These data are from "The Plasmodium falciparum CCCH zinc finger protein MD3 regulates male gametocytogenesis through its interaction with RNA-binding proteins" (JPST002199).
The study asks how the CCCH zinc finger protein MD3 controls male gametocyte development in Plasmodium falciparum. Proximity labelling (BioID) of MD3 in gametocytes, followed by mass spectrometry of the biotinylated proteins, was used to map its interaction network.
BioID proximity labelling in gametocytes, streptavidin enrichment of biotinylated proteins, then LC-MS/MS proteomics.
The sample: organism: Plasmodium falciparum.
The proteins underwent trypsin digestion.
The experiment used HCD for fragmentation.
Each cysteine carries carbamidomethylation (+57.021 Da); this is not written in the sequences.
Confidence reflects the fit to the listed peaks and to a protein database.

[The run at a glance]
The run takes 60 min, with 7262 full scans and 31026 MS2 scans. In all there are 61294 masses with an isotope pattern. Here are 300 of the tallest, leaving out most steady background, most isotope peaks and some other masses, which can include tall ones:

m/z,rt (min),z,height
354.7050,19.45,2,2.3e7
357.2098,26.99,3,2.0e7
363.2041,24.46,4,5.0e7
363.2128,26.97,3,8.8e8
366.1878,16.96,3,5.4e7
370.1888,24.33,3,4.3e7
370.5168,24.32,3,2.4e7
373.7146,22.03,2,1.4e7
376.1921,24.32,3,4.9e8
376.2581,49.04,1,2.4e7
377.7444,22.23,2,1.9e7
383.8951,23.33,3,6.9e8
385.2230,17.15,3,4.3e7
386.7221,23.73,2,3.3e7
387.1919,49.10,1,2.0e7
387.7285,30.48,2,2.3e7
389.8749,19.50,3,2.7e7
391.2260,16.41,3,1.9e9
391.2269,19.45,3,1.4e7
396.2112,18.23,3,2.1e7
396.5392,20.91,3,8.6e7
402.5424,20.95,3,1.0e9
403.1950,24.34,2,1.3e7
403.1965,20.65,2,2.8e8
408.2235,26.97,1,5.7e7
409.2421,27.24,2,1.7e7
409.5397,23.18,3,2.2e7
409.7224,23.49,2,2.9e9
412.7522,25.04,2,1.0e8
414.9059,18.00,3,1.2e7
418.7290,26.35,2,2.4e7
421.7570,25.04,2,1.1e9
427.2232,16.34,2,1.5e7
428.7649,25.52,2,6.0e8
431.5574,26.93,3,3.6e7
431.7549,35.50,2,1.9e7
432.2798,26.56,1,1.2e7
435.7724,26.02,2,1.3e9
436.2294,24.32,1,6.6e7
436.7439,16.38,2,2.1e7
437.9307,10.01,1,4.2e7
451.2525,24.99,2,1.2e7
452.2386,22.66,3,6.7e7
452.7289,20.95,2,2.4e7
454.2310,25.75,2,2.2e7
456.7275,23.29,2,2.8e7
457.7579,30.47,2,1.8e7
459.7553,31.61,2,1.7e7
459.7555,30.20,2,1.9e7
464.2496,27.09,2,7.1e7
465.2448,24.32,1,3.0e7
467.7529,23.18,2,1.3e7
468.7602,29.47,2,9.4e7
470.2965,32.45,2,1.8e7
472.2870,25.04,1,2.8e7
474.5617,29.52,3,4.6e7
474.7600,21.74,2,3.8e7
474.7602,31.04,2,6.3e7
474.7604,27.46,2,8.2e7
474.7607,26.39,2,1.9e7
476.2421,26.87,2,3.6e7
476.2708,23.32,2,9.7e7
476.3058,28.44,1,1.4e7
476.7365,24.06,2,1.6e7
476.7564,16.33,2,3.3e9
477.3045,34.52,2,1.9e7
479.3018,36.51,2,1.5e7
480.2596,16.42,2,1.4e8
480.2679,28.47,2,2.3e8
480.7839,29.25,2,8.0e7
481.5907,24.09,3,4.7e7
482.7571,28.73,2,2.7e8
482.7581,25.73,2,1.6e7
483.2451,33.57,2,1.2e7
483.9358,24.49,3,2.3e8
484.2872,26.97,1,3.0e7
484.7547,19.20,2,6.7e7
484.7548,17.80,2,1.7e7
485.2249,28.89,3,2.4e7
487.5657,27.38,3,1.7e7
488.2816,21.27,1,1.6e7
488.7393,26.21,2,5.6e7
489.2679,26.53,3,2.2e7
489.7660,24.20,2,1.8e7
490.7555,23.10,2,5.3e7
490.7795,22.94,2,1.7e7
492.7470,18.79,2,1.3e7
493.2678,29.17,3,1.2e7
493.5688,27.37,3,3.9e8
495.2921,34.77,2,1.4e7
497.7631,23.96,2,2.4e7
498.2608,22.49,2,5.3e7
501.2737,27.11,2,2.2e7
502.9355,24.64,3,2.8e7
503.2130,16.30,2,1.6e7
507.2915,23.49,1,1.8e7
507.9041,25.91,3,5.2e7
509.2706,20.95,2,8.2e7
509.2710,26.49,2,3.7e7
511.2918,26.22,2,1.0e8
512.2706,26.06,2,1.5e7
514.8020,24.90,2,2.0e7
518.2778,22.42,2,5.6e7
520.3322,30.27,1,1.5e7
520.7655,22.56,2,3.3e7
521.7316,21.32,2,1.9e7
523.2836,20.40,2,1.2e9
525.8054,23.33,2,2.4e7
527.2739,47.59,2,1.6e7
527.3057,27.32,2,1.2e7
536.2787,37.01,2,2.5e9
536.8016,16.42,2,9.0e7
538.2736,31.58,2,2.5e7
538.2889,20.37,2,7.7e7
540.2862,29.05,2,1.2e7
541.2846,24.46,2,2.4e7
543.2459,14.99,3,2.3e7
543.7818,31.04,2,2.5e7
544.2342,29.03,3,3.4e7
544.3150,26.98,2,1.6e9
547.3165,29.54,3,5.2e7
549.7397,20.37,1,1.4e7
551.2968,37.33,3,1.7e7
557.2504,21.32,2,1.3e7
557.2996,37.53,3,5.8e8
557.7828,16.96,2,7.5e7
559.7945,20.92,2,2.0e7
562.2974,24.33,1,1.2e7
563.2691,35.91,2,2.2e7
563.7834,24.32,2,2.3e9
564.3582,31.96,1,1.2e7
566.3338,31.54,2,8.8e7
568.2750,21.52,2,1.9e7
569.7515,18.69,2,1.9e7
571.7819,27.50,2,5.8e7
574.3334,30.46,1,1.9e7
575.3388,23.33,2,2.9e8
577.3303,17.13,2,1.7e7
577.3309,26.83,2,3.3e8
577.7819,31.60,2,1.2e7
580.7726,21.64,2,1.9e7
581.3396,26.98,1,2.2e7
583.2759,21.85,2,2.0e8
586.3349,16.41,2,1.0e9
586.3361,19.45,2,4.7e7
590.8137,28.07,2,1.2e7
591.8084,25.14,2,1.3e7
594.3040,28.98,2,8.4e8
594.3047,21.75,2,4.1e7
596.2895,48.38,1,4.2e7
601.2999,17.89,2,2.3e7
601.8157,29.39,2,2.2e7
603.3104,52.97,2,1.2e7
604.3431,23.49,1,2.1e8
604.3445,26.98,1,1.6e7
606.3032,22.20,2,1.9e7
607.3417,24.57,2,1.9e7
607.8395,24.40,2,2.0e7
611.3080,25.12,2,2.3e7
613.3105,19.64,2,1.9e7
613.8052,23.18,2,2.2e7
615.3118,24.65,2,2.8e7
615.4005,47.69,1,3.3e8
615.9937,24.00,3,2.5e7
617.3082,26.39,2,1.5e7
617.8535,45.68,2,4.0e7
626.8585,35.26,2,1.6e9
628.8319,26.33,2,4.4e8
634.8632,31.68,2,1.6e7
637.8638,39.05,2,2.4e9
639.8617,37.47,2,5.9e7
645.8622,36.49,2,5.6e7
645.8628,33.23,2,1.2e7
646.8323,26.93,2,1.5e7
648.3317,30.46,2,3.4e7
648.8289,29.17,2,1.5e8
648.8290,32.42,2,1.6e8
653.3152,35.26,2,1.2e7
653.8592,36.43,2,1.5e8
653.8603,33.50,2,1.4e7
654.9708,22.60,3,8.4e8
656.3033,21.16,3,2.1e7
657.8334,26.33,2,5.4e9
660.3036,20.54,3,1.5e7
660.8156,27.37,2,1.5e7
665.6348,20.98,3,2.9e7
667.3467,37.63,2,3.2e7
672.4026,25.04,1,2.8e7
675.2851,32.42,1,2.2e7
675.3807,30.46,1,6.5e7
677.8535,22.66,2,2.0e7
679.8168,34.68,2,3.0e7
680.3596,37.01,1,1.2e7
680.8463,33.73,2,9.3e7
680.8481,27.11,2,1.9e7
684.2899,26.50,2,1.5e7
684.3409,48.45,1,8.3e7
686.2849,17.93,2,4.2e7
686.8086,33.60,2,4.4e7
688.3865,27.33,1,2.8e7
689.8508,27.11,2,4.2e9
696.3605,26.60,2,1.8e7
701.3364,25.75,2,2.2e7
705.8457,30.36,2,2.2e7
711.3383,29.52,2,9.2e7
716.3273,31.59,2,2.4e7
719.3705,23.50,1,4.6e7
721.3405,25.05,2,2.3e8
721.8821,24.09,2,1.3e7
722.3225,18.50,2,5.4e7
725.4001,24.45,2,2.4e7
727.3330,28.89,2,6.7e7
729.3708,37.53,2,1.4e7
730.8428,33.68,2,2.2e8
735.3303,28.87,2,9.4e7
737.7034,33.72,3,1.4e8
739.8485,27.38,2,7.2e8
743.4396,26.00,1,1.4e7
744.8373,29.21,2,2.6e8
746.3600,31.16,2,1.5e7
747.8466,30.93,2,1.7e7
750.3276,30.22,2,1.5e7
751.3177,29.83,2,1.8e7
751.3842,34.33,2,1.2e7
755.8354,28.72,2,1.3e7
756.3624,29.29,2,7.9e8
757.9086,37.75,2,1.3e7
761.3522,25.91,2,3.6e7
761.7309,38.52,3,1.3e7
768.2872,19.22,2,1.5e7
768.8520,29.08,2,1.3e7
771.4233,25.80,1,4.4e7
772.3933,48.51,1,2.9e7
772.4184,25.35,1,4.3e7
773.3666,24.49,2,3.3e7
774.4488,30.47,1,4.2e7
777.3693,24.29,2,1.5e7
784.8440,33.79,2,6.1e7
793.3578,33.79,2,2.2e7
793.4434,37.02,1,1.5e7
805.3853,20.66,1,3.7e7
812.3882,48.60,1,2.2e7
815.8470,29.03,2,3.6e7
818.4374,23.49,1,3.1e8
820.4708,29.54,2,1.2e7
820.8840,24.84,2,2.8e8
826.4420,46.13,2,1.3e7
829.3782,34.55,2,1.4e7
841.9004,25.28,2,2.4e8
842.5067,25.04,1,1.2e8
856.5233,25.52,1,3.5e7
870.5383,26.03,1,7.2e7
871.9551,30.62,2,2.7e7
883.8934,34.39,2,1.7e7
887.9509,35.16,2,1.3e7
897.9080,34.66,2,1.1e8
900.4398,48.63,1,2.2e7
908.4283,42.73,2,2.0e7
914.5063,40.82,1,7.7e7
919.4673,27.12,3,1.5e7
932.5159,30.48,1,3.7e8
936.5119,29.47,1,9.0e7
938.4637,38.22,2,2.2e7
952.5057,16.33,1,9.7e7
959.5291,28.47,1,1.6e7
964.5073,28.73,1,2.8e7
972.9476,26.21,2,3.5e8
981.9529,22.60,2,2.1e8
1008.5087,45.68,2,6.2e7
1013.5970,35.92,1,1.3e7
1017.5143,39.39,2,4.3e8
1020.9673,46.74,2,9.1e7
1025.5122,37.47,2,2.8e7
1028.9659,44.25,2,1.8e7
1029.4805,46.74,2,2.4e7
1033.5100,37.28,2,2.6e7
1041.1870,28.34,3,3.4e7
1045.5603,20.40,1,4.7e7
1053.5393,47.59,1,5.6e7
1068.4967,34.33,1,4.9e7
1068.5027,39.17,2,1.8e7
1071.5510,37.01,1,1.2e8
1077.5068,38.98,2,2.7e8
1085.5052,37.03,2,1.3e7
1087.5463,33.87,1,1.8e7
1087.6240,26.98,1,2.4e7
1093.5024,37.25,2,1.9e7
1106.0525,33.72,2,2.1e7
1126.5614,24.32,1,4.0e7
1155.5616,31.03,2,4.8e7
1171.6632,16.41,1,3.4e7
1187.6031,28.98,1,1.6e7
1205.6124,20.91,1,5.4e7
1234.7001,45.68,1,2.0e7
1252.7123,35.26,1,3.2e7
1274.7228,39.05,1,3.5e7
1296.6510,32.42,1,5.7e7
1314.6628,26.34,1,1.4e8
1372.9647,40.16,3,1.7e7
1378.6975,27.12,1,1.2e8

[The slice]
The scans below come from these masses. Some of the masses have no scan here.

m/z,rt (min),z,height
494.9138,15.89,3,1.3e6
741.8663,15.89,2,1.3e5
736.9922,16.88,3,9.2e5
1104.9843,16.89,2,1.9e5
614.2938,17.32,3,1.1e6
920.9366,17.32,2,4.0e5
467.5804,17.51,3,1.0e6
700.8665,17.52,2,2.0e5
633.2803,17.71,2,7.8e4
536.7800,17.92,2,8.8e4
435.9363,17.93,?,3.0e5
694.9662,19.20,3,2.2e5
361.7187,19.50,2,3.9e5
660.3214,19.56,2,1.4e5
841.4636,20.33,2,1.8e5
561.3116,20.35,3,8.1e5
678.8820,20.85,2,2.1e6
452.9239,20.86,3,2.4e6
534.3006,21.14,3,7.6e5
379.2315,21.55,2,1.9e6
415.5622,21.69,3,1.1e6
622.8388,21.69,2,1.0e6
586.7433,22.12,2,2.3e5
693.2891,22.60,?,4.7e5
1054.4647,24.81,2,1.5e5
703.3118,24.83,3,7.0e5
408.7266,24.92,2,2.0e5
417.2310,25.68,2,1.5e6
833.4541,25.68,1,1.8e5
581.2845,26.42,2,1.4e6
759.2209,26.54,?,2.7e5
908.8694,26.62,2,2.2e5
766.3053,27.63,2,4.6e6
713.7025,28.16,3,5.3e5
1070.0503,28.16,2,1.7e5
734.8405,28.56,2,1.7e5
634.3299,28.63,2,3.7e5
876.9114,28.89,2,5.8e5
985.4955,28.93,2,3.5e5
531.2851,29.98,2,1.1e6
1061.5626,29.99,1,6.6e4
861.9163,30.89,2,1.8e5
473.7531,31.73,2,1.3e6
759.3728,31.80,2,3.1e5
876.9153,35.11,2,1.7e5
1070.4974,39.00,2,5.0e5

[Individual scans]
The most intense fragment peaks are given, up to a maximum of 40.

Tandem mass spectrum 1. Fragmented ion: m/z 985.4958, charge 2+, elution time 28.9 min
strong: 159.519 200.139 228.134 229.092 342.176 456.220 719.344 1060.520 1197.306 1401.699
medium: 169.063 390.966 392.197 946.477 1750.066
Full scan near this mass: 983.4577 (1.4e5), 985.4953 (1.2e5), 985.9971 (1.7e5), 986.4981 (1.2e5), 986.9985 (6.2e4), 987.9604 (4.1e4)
Peaks accounted for: 392.197 y3, 719.344 y6, 946.477 y8, 1060.520 y9, 1401.699 y12, 228.134 b2, 342.176 b3, 456.220 b4, 200.139 a2, 229.092 int. NN
Suggested sequence: NINNINNINNINNVNMK
Assignment confidence: 0.99

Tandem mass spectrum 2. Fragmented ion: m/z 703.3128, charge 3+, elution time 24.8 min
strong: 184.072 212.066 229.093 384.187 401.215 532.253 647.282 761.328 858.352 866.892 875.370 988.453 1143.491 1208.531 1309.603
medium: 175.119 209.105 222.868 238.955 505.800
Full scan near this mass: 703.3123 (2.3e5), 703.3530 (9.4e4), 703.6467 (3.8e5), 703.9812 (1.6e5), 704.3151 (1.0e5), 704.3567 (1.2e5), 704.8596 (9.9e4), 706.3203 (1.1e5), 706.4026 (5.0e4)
Peaks accounted for: 175.119 y1, 401.215 y3, 532.253 y4, 647.282 y5, 761.328 y6, 875.370 y7, 988.453 y8, 1208.531 y10, 1309.603 y11, 866.892 y15++, 229.093 b2, 384.187 y3-NH3, 858.352 y7-NH3, 212.066 b2-NH3, 209.105 int. AH
Suggested sequence: NNFTNAHTGYLNNDMPER
Assignment confidence: 0.99

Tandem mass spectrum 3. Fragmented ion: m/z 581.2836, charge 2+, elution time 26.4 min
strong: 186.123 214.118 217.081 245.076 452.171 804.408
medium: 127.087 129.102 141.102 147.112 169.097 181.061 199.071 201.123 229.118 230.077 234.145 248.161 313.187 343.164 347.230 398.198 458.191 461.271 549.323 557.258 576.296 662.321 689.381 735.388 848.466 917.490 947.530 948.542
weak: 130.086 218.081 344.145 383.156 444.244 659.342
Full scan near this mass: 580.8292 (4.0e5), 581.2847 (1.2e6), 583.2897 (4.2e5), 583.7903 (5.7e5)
Peaks accounted for: 147.112 y1, 248.161 y2, 347.230 y3, 461.271 y4, 576.296 y5, 689.381 y6, 804.408 y7, 917.490 y8, 245.076 b2, 129.102 y1-H2O, 130.086 y1-NH3, 444.244 y4-NH3, 217.081 a2, 186.123 int. NV-CO, 201.123 int. VT, 214.118 int. NV, 229.118 int. ID, 230.077 int. DN, 344.145 int. DID
Suggested sequence: DEIDIDNVTK
Assignment confidence: 0.99

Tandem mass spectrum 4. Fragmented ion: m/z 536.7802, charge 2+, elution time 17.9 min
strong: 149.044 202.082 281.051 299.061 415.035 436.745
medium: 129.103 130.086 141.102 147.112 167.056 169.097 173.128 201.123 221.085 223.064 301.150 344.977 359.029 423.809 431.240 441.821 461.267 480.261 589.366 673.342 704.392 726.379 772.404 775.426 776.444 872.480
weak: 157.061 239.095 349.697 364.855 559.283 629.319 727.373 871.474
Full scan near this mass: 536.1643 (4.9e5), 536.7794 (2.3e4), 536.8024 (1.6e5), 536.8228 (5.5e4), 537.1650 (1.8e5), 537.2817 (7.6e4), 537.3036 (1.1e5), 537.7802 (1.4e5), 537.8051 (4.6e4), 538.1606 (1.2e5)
Peaks accounted for: 147.112 y1, 431.240 y3, 673.342 y5, 772.404 y6, 871.474 y7, 202.082 b2, 301.150 b3, 129.103 y1-H2O, 130.086 y1-NH3
Suggested sequence: SNVVNQHFK
Assignment confidence: 0.85
Could also be: anything else (confidence 0.15)

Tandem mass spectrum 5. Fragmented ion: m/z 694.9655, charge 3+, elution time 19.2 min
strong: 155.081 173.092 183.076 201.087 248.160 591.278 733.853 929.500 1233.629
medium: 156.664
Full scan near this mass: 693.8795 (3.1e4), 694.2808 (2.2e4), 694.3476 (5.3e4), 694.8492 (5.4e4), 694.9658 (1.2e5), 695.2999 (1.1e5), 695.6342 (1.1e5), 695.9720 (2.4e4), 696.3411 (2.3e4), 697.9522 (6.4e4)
Peaks accounted for: 248.160 y2, 591.278 y5, 929.500 y8, 201.087 b2, 183.076 b2-H2O, 173.092 a2
Suggested sequence: EAAEGCSTGMCPLKNNDTK
Assignment confidence: 0.60
Could also be: anything else (confidence 0.40)

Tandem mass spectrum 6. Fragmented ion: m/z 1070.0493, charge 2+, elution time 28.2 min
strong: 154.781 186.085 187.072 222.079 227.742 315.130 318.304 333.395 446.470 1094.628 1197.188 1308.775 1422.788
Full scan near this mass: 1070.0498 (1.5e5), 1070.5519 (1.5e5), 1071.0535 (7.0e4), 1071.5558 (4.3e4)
Peaks accounted for: 1094.628 y9, 1308.775 y11, 1422.788 y12, 187.072 b2, 315.130 b3
Suggested sequence: GEQTSDVNTLYNQSTILKK
Assignment confidence: 0.90

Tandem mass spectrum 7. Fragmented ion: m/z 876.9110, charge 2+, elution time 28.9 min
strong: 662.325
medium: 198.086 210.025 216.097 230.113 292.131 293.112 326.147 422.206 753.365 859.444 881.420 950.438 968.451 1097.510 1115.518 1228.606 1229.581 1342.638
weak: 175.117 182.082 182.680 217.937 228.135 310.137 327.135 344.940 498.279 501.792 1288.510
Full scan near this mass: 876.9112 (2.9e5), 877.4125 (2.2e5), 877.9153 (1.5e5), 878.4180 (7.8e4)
Peaks accounted for: 182.082 y1, 310.137 y2, 753.365 b7, 881.420 b8, 968.451 b9, 1115.518 b10, 1228.606 b11, 1342.638 b12, 292.131 y2-H2O, 293.112 y2-NH3, 950.438 b9-H2O, 1097.510 b10-H2O
Suggested sequence: VSTNDVHQSFINTQY
Assignment confidence: 0.99

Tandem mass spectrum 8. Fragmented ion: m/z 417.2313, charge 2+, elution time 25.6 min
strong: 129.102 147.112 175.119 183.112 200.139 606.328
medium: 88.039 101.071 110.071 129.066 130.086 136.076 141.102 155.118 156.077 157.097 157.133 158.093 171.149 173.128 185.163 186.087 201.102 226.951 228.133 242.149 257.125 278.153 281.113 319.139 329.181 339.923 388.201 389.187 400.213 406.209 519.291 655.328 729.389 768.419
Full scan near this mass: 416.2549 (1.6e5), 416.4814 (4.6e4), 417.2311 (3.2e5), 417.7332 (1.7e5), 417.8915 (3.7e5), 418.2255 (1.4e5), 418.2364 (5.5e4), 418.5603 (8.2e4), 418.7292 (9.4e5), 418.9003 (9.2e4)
Peaks accounted for: 147.112 y1, 278.153 y2, 406.209 y3, 519.291 y4, 606.328 y5, 228.133 b2, 129.102 y1-H2O, 130.086 y1-NH3, 388.201 y3-H2O, 389.187 y3-NH3, 200.139 a2, 329.181 int. SLQ, 101.071 immonium Q
Suggested sequence: NLSLQMK
Assignment confidence: 0.95

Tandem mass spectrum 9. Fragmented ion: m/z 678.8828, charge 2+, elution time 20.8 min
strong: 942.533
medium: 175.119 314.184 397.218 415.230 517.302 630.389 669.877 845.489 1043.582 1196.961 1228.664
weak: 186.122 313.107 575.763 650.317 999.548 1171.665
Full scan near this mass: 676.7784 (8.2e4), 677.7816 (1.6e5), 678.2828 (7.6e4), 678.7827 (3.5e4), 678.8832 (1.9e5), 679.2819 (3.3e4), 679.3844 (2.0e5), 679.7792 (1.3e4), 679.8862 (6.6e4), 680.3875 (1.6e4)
Peaks accounted for: 175.119 y1, 517.302 y5, 630.389 y6, 845.489 y8, 942.533 y9, 1043.582 y10, 1171.665 y11, 1228.664 y12, 186.122 b2, 314.184 b3, 415.230 b4, 397.218 b4-H2O, 669.877 prec-H2O++
Suggested sequence: KGQTPSQIGATLR
Assignment confidence: 0.99

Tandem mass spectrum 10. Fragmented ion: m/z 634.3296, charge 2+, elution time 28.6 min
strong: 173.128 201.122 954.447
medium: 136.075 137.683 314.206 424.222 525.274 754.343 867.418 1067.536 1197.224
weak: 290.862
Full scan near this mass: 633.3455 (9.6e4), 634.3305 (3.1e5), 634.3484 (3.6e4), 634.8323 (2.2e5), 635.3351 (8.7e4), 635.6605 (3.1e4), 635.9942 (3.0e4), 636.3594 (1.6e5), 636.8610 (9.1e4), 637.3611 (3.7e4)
Peaks accounted for: 424.222 y3, 525.274 y4, 754.343 y6, 867.418 y7, 954.447 y8, 1067.536 y9, 201.122 b2, 314.206 b3, 173.128 a2, 136.075 immonium Y
Suggested sequence: SIISINDTNYK
Assignment confidence: 0.99

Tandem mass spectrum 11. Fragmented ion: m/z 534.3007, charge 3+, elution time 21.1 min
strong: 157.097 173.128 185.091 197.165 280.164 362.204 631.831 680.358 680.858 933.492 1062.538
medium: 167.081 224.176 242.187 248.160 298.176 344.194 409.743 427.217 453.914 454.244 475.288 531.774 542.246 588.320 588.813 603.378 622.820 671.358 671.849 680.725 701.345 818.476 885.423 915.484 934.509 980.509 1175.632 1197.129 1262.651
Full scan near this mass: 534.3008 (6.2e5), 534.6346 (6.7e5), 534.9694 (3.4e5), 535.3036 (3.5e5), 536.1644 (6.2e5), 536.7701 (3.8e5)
Peaks accounted for: 248.160 y2, 362.204 y3, 475.288 y4, 603.378 y5, 818.476 y7, 409.743 y7++, 933.492 y8, 1062.538 y9, 531.774 y9++, 1175.632 y10, 588.320 y10++, 1262.651 y11, 631.831 y11++, 680.358 y12++, 242.187 b2, 344.194 y3-H2O, 915.484 y8-H2O, 622.820 y11-H2O++, 671.358 y12-H2O++, 671.849 y12-NH3++, 224.176 b2-H2O, 427.217 b8-NH3++, 980.509 b9-H2O, 157.097 int. PS-CO, 167.081 int. PS-H2O, 185.091 int. PS, 280.164 int. IPS-H2O, 298.176 int. IPS, 542.246 int. PSIED, 680.858 y12++ isotope
Suggested sequence: KIPSIEDSQKINTK
Assignment confidence: 0.99

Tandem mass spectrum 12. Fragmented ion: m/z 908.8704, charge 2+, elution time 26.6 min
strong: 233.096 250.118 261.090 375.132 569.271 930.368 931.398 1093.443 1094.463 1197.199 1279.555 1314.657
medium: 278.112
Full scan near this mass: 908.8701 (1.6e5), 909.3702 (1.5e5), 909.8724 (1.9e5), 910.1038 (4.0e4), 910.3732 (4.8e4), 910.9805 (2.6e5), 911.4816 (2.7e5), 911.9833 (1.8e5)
Peaks accounted for: 569.271 y4, 930.368 y7, 1093.443 y8, 1279.555 y10, 261.090 b2, 375.132 b3, 233.096 a2, 250.118 int. NY-CO, 278.112 int. NY
Suggested sequence: MENYSVYSCNYQMK
Assignment confidence: 0.90

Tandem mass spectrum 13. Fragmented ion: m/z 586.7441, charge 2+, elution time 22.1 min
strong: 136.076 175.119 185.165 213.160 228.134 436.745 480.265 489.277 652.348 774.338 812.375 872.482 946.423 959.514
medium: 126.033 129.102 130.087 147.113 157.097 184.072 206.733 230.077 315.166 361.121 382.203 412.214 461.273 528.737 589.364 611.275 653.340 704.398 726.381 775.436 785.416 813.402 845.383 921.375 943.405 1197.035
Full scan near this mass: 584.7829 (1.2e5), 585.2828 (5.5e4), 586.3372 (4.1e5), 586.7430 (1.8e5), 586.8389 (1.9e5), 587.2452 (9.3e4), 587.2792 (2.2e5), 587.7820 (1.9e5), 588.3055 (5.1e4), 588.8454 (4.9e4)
Peaks accounted for: 175.119 y1, 489.277 y4, 652.348 y5, 812.375 y6, 943.405 y7, 230.077 b2, 361.121 b3, 315.166 int. SLN, 136.076 immonium Y
Suggested sequence: NDMCYSLNR
Assignment confidence: 0.99
Probably co-isolated: VQTAYFSSDR/2 at m/z 587.28, with 228.134 b2, 611.275 y5, 774.338 y6, 845.383 y7, 946.423 y8

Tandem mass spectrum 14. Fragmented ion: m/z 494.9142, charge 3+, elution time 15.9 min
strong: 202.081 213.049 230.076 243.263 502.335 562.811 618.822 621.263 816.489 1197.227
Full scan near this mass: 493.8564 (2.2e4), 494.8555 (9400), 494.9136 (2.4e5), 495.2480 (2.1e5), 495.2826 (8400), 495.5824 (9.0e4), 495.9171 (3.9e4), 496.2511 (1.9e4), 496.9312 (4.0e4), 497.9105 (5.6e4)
Peaks accounted for: 502.335 y4, 816.489 y7, 562.811 y10++, 230.076 b2, 618.822 y11-NH3++, 213.049 b2-NH3, 202.081 a2
Suggested sequence: NDEGNHSNLLNKK
Assignment confidence: 0.90

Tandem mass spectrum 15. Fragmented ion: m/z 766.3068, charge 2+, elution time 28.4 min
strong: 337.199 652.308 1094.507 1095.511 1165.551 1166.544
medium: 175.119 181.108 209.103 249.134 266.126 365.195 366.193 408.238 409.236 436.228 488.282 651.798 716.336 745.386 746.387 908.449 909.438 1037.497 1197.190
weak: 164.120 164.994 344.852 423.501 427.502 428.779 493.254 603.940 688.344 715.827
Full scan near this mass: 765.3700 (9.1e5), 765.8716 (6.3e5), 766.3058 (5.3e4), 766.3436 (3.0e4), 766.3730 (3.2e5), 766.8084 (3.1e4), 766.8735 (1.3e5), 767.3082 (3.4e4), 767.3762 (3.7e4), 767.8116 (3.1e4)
Peaks accounted for: no assignments
Suggested sequence: no reliable match

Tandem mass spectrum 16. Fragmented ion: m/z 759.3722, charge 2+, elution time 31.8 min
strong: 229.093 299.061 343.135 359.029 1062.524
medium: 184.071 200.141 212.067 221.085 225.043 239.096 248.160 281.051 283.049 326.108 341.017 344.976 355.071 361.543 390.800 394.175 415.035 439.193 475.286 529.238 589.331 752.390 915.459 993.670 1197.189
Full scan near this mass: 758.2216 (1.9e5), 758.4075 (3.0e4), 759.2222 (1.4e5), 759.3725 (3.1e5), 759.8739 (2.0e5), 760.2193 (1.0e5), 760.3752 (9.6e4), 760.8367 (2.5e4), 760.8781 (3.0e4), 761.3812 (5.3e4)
Peaks accounted for: 248.160 y2, 475.286 y4, 589.331 y5, 752.390 y6, 915.459 y7, 1062.524 y8, 229.093 b2, 343.135 b3, 212.067 b2-NH3, 326.108 b3-NH3, 439.193 b4-NH3
Suggested sequence: NNNIFYYNNLTK
Assignment confidence: 0.99

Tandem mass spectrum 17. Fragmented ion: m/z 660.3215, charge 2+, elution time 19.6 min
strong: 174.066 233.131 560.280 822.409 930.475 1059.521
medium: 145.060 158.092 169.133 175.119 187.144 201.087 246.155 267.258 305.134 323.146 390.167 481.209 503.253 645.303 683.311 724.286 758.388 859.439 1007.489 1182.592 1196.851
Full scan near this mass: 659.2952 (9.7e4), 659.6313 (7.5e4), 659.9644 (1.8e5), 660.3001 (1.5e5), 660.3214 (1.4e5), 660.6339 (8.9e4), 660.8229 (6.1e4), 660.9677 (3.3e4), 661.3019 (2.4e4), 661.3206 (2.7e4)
Peaks accounted for: 175.119 y1, 645.303 y5, 758.388 y6, 859.439 y7, 930.475 y8, 1059.521 y9, 390.167 b3, 158.092 y1-NH3, 233.131 a2
Suggested sequence: M(ox)IEATLNQNNR
Assignment confidence: 0.99

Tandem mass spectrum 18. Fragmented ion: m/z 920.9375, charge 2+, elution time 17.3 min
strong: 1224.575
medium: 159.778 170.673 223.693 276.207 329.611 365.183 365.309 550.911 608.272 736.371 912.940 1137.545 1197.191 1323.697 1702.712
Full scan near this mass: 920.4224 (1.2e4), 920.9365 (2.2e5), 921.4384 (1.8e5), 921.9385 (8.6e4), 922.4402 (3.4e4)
Peaks accounted for: 365.183 y3, 608.272 y5, 736.371 y6, 1137.545 y10, 1224.575 y11
Suggested sequence: TSTNNVSSNSLKNESMK
Assignment confidence: 0.90

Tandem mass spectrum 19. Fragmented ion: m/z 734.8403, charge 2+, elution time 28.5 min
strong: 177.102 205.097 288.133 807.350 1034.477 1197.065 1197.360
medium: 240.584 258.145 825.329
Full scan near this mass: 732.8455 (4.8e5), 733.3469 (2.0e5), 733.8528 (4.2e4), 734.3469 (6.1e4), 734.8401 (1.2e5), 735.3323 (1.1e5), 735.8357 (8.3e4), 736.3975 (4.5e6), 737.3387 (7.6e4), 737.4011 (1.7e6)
Peaks accounted for: 807.350 y7, 1034.477 y9, 205.097 b2, 177.102 a2
Suggested sequence: GFVMNISENNESK
Assignment confidence: 0.90

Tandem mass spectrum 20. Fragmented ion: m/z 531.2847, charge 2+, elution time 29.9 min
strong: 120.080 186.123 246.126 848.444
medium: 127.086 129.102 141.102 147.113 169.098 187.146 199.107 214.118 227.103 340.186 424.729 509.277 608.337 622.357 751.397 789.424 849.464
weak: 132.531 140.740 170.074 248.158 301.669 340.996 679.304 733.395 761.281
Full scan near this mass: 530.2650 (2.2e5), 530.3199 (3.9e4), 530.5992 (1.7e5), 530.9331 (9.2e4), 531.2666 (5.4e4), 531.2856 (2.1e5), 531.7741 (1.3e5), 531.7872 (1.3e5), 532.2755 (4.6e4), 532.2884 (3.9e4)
Peaks accounted for: 147.113 y1, 248.158 y2, 509.277 y4, 622.357 y5, 751.397 y6, 848.444 y7, 424.729 y7++, 214.118 b2, 129.102 y1-H2O, 733.395 y6-H2O, 186.123 a2, 199.107 int. PE-CO, 227.103 int. PE, 340.186 int. PEI, 120.080 immonium F
Suggested sequence: NVPEIFNTK
Assignment confidence: 0.99

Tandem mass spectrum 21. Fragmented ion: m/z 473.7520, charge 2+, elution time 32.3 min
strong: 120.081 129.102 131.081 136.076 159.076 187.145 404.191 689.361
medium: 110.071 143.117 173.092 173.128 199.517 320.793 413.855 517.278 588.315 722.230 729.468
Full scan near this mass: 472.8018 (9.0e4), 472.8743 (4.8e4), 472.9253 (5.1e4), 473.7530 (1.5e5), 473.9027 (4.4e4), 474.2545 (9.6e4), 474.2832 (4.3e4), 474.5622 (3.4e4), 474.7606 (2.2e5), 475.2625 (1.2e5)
Peaks accounted for: no assignments
Suggested sequence: unknown

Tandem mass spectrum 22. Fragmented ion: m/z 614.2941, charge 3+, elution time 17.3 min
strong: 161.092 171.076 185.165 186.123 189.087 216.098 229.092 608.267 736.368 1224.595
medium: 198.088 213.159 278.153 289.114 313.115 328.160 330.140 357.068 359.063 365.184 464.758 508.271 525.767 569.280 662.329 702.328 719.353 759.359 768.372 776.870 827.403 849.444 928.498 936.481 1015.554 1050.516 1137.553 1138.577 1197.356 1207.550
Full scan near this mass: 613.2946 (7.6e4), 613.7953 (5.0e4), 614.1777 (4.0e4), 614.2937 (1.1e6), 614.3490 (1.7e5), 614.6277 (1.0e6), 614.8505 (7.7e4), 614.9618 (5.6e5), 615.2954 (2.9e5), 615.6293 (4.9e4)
The same neutral mass as scan 18, in a different charge state and at about the same time. The peaks in common include that scan's y3, y5, y6, y10 and y11.
Peaks accounted for: 278.153 y2, 365.184 y3, 608.267 y5, 736.368 y6, 849.444 y7, 936.481 y8, 1050.516 y9, 525.767 y9++, 1137.553 y10, 569.280 y10++, 1224.595 y11, 662.329 y12++, 719.353 y13++, 189.087 b2, 1207.550 y11-NH3, 171.076 b2-H2O, 161.092 a2, 198.088 int. TN-H2O, 216.098 int. TN, 229.092 int. NN, 289.114 int. SSN, 328.160 int. NNV, 330.140 int. TNN
Suggested sequence: TSTNNVSSNSLKNESMK
Assignment confidence: 0.99

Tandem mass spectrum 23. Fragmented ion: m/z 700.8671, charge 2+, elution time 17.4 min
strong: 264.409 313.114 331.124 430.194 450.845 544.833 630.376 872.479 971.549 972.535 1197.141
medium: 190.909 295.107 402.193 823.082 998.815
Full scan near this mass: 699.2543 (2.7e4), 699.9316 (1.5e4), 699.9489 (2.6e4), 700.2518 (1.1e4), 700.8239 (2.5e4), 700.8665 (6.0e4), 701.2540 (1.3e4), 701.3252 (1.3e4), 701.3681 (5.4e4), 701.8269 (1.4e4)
Peaks accounted for: 630.376 y5, 872.479 y7, 971.549 y8, 331.124 b3, 430.194 b4, 313.114 b3-H2O
Suggested sequence: ESNVVNQHFKAK
Assignment confidence: 0.90

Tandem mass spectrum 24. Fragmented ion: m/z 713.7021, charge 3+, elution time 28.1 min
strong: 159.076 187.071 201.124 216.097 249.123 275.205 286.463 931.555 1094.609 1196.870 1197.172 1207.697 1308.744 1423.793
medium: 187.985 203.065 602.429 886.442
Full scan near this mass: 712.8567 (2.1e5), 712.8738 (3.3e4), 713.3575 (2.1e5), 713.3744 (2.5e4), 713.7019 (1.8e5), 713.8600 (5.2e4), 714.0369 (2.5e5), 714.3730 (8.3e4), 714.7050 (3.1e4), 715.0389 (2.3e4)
Peaks accounted for: 275.205 y2, 602.429 y5, 931.555 y8, 1094.609 y9, 1207.697 y10, 1308.744 y11, 187.071 b2, 159.076 a2, 203.065 int. SD, 216.097 int. NT
Suggested sequence: GEQTSDVNTLYNQSTILKK
Assignment confidence: 0.90

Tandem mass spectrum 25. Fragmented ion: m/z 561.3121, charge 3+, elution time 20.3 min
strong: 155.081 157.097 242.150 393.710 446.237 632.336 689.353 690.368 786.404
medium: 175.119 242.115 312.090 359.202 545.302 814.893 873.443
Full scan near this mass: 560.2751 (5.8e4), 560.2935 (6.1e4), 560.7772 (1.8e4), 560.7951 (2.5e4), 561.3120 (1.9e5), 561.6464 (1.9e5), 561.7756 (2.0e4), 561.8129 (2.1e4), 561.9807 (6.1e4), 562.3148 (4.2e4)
Peaks accounted for: 175.119 y1, 359.202 y3, 446.237 y4, 545.302 y5, 632.336 y6, 689.353 y7, 786.404 y8, 393.710 y8++, 873.443 y9, 242.150 b2, 155.081 int. PG, 242.115 int. SPG
Suggested sequence: LQKQPLTSPGSVSPSR
Assignment confidence: 0.99

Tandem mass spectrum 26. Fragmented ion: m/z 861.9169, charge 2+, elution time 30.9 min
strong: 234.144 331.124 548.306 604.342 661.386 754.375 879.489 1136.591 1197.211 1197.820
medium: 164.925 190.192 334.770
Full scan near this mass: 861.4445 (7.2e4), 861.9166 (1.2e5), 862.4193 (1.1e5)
Peaks accounted for: 234.144 y2, 548.306 y5, 661.386 y6, 879.489 y8, 1136.591 y10, 331.124 b3
Suggested sequence: DNTQQQEAFLSNISK
Assignment confidence: 0.90

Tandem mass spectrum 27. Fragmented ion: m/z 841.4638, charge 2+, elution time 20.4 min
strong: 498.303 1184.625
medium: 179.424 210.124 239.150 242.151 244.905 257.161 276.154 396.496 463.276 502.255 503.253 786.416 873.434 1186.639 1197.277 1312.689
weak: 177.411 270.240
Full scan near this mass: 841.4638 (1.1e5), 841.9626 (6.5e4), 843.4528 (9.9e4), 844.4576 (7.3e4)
Same neutral mass as scan 25, in a different charge state and at about the same time. The peaks in common include that scan's b2, y8 and y9.
Peaks accounted for: 786.416 y8, 873.434 y9, 1184.625 y12, 1312.689 y13, 242.151 b2, 498.303 b4, 257.161 int. QK
Suggested sequence: LQKQPLTSPGSVSPSR
Assignment confidence: 0.90

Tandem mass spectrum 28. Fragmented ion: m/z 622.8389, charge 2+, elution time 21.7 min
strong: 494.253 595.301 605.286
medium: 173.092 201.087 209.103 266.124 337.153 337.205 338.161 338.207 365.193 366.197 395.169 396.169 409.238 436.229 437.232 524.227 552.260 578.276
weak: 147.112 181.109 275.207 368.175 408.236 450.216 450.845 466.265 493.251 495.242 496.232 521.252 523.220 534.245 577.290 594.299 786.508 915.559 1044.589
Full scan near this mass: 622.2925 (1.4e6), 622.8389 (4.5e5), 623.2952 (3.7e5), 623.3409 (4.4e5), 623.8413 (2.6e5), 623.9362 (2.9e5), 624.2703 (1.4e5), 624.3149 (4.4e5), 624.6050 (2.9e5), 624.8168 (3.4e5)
Peaks accounted for: 147.112 y1, 275.207 y2, 786.508 y7, 1044.589 y9, 201.087 b2, 173.092 a2
Suggested sequence: AEEEADLVIKK
Assignment confidence: 0.90

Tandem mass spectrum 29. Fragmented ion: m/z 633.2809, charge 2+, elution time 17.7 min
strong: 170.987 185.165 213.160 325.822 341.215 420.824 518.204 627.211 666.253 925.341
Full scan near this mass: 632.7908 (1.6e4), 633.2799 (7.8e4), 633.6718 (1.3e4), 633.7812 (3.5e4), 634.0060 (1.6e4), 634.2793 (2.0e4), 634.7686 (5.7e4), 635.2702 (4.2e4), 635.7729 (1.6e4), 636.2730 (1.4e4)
Peaks accounted for: 666.253 y5, 925.341 y7, 213.160 b2, 341.215 b3, 185.165 a2
Suggested sequence: VLQCVNCGCR
Assignment confidence: 0.90

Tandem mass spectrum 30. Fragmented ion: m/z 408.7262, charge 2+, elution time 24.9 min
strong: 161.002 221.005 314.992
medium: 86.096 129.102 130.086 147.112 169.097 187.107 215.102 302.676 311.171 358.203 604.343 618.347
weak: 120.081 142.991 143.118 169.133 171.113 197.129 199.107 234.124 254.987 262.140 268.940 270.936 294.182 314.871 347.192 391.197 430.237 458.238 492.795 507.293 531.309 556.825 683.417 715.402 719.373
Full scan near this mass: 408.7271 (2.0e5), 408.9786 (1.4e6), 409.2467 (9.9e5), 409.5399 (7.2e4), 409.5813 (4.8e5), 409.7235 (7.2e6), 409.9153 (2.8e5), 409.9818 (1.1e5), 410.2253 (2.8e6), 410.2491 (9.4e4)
Peaks accounted for: 147.112 y1, 347.192 y3, 531.309 y5, 618.347 y6, 715.402 y7, 358.203 y7++, 199.107 b2, 129.102 y1-H2O, 130.086 y1-NH3, 171.113 a2, 86.096 immonium L/I
Suggested sequence: TPSAIAEK
Assignment confidence: 0.80
Could also be: anything else (confidence 0.20)

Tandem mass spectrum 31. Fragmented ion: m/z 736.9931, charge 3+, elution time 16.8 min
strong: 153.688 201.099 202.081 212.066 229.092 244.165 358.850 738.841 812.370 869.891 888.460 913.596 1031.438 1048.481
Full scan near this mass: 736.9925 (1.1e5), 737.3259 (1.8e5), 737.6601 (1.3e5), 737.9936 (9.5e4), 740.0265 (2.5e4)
Peaks accounted for: 244.165 y2, 888.460 y8, 1048.481 y9, 738.841 y13++, 812.370 y14++, 869.891 y15++, 229.092 b2, 1031.438 y9-NH3, 212.066 b2-NH3, 201.099 a2, 202.081 int. NS
Suggested sequence: NNNQDFNSNICSSNKNNPK
Assignment confidence: 0.90

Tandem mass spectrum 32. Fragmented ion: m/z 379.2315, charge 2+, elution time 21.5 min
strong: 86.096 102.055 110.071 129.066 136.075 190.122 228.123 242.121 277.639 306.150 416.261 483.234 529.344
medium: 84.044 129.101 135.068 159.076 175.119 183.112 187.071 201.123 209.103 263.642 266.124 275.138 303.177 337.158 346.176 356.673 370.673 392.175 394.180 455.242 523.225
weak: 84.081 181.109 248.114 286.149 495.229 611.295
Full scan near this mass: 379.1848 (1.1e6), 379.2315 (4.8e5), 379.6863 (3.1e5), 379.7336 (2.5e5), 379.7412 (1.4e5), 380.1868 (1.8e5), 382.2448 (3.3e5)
Peaks accounted for: no assignments
Suggested sequence: unassigned

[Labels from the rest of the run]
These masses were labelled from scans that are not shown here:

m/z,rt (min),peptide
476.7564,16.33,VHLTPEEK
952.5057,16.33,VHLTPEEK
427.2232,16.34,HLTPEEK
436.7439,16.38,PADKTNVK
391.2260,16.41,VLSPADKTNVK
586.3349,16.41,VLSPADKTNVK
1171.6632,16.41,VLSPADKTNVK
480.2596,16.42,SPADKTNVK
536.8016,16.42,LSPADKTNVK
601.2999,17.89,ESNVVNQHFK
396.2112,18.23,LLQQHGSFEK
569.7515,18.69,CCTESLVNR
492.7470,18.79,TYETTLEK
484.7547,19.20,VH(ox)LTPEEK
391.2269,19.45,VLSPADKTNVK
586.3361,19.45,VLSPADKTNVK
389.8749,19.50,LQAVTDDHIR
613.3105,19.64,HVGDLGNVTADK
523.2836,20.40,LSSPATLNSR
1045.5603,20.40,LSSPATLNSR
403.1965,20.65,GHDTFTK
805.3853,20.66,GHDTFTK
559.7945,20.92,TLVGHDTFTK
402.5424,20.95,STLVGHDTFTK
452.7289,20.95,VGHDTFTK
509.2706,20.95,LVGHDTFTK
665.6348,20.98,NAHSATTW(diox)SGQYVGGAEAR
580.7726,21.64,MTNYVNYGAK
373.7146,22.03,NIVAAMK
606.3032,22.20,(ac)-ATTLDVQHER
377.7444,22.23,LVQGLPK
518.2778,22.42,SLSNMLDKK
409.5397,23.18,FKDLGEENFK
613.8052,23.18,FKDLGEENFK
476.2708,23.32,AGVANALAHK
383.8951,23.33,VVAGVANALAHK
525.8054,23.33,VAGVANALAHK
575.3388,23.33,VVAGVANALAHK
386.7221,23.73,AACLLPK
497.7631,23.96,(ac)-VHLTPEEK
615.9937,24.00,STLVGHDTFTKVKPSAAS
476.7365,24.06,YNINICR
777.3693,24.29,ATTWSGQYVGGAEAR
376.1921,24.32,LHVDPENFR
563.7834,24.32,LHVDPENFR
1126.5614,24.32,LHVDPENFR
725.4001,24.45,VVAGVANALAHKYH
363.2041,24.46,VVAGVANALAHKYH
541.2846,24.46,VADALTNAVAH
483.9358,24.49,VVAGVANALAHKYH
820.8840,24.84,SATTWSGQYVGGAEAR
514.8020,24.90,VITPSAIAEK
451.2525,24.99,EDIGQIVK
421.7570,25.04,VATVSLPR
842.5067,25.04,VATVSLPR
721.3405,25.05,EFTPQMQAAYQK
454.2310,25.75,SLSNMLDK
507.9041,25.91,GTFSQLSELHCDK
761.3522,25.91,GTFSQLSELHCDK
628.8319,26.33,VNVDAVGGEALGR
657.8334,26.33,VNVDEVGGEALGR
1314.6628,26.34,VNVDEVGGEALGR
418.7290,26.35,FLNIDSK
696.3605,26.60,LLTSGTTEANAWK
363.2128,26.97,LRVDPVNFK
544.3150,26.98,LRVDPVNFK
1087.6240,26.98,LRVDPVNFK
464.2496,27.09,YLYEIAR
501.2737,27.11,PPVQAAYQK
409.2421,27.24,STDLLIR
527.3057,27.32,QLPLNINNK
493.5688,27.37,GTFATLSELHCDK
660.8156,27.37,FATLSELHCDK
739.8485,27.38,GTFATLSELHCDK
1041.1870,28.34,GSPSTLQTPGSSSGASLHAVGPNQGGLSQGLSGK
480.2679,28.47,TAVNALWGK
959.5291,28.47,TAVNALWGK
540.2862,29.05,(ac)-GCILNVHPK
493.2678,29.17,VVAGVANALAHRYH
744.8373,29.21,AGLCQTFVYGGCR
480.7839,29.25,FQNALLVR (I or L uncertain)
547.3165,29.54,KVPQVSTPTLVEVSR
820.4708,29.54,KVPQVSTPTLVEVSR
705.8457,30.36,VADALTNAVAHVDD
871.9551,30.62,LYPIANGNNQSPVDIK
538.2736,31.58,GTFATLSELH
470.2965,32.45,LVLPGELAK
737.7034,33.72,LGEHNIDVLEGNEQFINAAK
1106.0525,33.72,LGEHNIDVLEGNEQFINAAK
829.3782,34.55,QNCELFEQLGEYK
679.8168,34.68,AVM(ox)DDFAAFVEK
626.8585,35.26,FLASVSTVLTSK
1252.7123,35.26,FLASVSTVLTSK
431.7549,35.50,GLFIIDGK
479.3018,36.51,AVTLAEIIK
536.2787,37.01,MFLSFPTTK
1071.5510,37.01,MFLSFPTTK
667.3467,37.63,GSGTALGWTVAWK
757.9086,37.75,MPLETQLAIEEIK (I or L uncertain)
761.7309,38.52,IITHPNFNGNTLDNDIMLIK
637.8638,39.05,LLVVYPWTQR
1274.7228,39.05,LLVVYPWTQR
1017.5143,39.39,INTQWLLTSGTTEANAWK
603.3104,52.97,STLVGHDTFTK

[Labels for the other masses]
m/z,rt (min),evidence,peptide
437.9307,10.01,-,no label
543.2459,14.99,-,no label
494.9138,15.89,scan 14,NDEGNHSNLLNKK
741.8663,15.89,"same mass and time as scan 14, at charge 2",NDEGNHSNLLNKK
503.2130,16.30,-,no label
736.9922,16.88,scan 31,NNNQDFNSNICSSNKNNPK
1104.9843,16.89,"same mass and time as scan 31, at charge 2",NNNQDFNSNICSSNKNNPK
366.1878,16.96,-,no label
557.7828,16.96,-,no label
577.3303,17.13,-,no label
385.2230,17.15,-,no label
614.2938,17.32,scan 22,TSTNNVSSNSLKNESMK
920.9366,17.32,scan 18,TSTNNVSSNSLKNESMK
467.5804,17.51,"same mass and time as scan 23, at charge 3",ESNVVNQHFKAK
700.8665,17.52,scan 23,ESNVVNQHFKAK
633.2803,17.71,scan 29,VLQCVNCGCR
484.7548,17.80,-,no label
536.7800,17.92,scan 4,SNVVNQHFK
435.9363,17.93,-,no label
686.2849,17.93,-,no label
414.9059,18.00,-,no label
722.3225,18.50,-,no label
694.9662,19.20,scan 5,EAAEGCSTGMCPLKNNDTK (uncertain)
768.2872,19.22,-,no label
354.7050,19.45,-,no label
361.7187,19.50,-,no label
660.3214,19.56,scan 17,M(ox)IEATLNQNNR
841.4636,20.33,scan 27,LQKQPLTSPGSVSPSR
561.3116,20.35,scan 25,LQKQPLTSPGSVSPSR
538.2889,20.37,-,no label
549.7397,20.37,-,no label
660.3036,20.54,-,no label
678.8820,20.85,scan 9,KGQTPSQIGATLR
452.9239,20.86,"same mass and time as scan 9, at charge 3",KGQTPSQIGATLR
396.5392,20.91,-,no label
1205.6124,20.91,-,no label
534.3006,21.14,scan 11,KIPSIEDSQKINTK
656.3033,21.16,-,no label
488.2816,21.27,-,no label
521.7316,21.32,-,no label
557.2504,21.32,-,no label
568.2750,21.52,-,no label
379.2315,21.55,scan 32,no label
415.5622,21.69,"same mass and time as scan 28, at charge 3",AEEEADLVIKK
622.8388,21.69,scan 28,AEEEADLVIKK
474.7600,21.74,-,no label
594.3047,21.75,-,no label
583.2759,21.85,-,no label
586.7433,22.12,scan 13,NDMCYSLNR
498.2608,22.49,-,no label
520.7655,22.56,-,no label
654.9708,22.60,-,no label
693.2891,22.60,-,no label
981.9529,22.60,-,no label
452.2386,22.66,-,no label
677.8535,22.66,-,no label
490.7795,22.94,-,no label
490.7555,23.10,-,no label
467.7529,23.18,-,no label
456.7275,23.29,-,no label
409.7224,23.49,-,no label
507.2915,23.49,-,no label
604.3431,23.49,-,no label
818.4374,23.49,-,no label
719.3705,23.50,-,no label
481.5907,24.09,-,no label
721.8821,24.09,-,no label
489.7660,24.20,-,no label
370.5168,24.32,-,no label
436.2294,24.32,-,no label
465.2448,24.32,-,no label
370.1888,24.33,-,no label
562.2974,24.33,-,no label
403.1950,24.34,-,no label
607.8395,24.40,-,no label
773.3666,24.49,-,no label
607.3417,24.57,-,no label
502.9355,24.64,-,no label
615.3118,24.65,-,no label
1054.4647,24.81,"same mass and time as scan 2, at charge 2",NNFTNAHTGYLNNDMPER
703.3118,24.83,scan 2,NNFTNAHTGYLNNDMPER
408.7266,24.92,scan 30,TPSAIAEK (uncertain)
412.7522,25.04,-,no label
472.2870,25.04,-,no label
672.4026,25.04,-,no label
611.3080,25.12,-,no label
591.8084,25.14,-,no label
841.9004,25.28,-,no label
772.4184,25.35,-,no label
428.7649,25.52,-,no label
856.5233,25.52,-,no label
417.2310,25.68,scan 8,NLSLQMK
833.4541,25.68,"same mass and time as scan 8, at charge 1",NLSLQMK
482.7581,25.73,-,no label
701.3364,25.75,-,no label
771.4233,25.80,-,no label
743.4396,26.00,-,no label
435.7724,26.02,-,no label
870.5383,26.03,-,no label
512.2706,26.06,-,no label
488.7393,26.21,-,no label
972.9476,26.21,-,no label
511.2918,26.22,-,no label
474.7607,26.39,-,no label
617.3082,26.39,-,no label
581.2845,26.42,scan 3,DEIDIDNVTK
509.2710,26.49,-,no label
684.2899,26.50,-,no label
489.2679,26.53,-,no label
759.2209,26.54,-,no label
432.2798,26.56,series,"likely a PEG-type polymer or detergent, in a series with steps of C2H4O"
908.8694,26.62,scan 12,MENYSVYSCNYQMK
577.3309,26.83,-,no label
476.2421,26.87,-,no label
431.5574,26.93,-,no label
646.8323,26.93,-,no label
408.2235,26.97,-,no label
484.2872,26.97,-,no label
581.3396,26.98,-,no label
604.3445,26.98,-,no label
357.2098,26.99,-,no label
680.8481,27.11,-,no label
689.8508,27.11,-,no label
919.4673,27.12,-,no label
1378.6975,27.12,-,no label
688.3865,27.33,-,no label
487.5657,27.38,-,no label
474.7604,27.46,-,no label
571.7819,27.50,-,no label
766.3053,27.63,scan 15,no label
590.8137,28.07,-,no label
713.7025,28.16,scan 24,GEQTSDVNTLYNQSTILKK
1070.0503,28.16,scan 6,GEQTSDVNTLYNQSTILKK
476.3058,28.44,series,"likely a PEG-type polymer or detergent, in a series with steps of C2H4O"
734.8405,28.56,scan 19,GFVMNISENNESK
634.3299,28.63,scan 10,SIISINDTNYK
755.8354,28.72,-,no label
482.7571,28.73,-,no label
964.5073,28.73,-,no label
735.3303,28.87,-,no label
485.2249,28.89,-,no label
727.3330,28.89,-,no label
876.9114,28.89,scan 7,VSTNDVHQSFINTQY
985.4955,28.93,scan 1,NINNINNINNINNVNMK
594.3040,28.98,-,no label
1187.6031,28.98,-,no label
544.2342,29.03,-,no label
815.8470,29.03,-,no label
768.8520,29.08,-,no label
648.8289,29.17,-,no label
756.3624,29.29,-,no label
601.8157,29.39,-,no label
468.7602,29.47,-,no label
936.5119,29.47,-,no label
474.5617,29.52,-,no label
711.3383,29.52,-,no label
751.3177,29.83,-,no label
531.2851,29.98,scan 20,NVPEIFNTK
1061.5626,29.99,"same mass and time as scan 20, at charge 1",NVPEIFNTK
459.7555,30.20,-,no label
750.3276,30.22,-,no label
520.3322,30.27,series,"likely a PEG-type polymer or detergent, in a series with steps of C2H4O"
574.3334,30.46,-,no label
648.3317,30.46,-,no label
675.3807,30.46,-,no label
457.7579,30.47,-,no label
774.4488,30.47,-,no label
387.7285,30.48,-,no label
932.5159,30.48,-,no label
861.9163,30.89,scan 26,DNTQQQEAFLSNISK
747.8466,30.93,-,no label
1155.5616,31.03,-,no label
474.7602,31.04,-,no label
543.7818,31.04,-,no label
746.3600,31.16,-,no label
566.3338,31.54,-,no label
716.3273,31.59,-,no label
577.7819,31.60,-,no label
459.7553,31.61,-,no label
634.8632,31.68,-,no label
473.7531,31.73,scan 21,no label
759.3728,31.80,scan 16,NNNIFYYNNLTK
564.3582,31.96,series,"likely a PEG-type polymer or detergent, in a series with steps of C2H4O"
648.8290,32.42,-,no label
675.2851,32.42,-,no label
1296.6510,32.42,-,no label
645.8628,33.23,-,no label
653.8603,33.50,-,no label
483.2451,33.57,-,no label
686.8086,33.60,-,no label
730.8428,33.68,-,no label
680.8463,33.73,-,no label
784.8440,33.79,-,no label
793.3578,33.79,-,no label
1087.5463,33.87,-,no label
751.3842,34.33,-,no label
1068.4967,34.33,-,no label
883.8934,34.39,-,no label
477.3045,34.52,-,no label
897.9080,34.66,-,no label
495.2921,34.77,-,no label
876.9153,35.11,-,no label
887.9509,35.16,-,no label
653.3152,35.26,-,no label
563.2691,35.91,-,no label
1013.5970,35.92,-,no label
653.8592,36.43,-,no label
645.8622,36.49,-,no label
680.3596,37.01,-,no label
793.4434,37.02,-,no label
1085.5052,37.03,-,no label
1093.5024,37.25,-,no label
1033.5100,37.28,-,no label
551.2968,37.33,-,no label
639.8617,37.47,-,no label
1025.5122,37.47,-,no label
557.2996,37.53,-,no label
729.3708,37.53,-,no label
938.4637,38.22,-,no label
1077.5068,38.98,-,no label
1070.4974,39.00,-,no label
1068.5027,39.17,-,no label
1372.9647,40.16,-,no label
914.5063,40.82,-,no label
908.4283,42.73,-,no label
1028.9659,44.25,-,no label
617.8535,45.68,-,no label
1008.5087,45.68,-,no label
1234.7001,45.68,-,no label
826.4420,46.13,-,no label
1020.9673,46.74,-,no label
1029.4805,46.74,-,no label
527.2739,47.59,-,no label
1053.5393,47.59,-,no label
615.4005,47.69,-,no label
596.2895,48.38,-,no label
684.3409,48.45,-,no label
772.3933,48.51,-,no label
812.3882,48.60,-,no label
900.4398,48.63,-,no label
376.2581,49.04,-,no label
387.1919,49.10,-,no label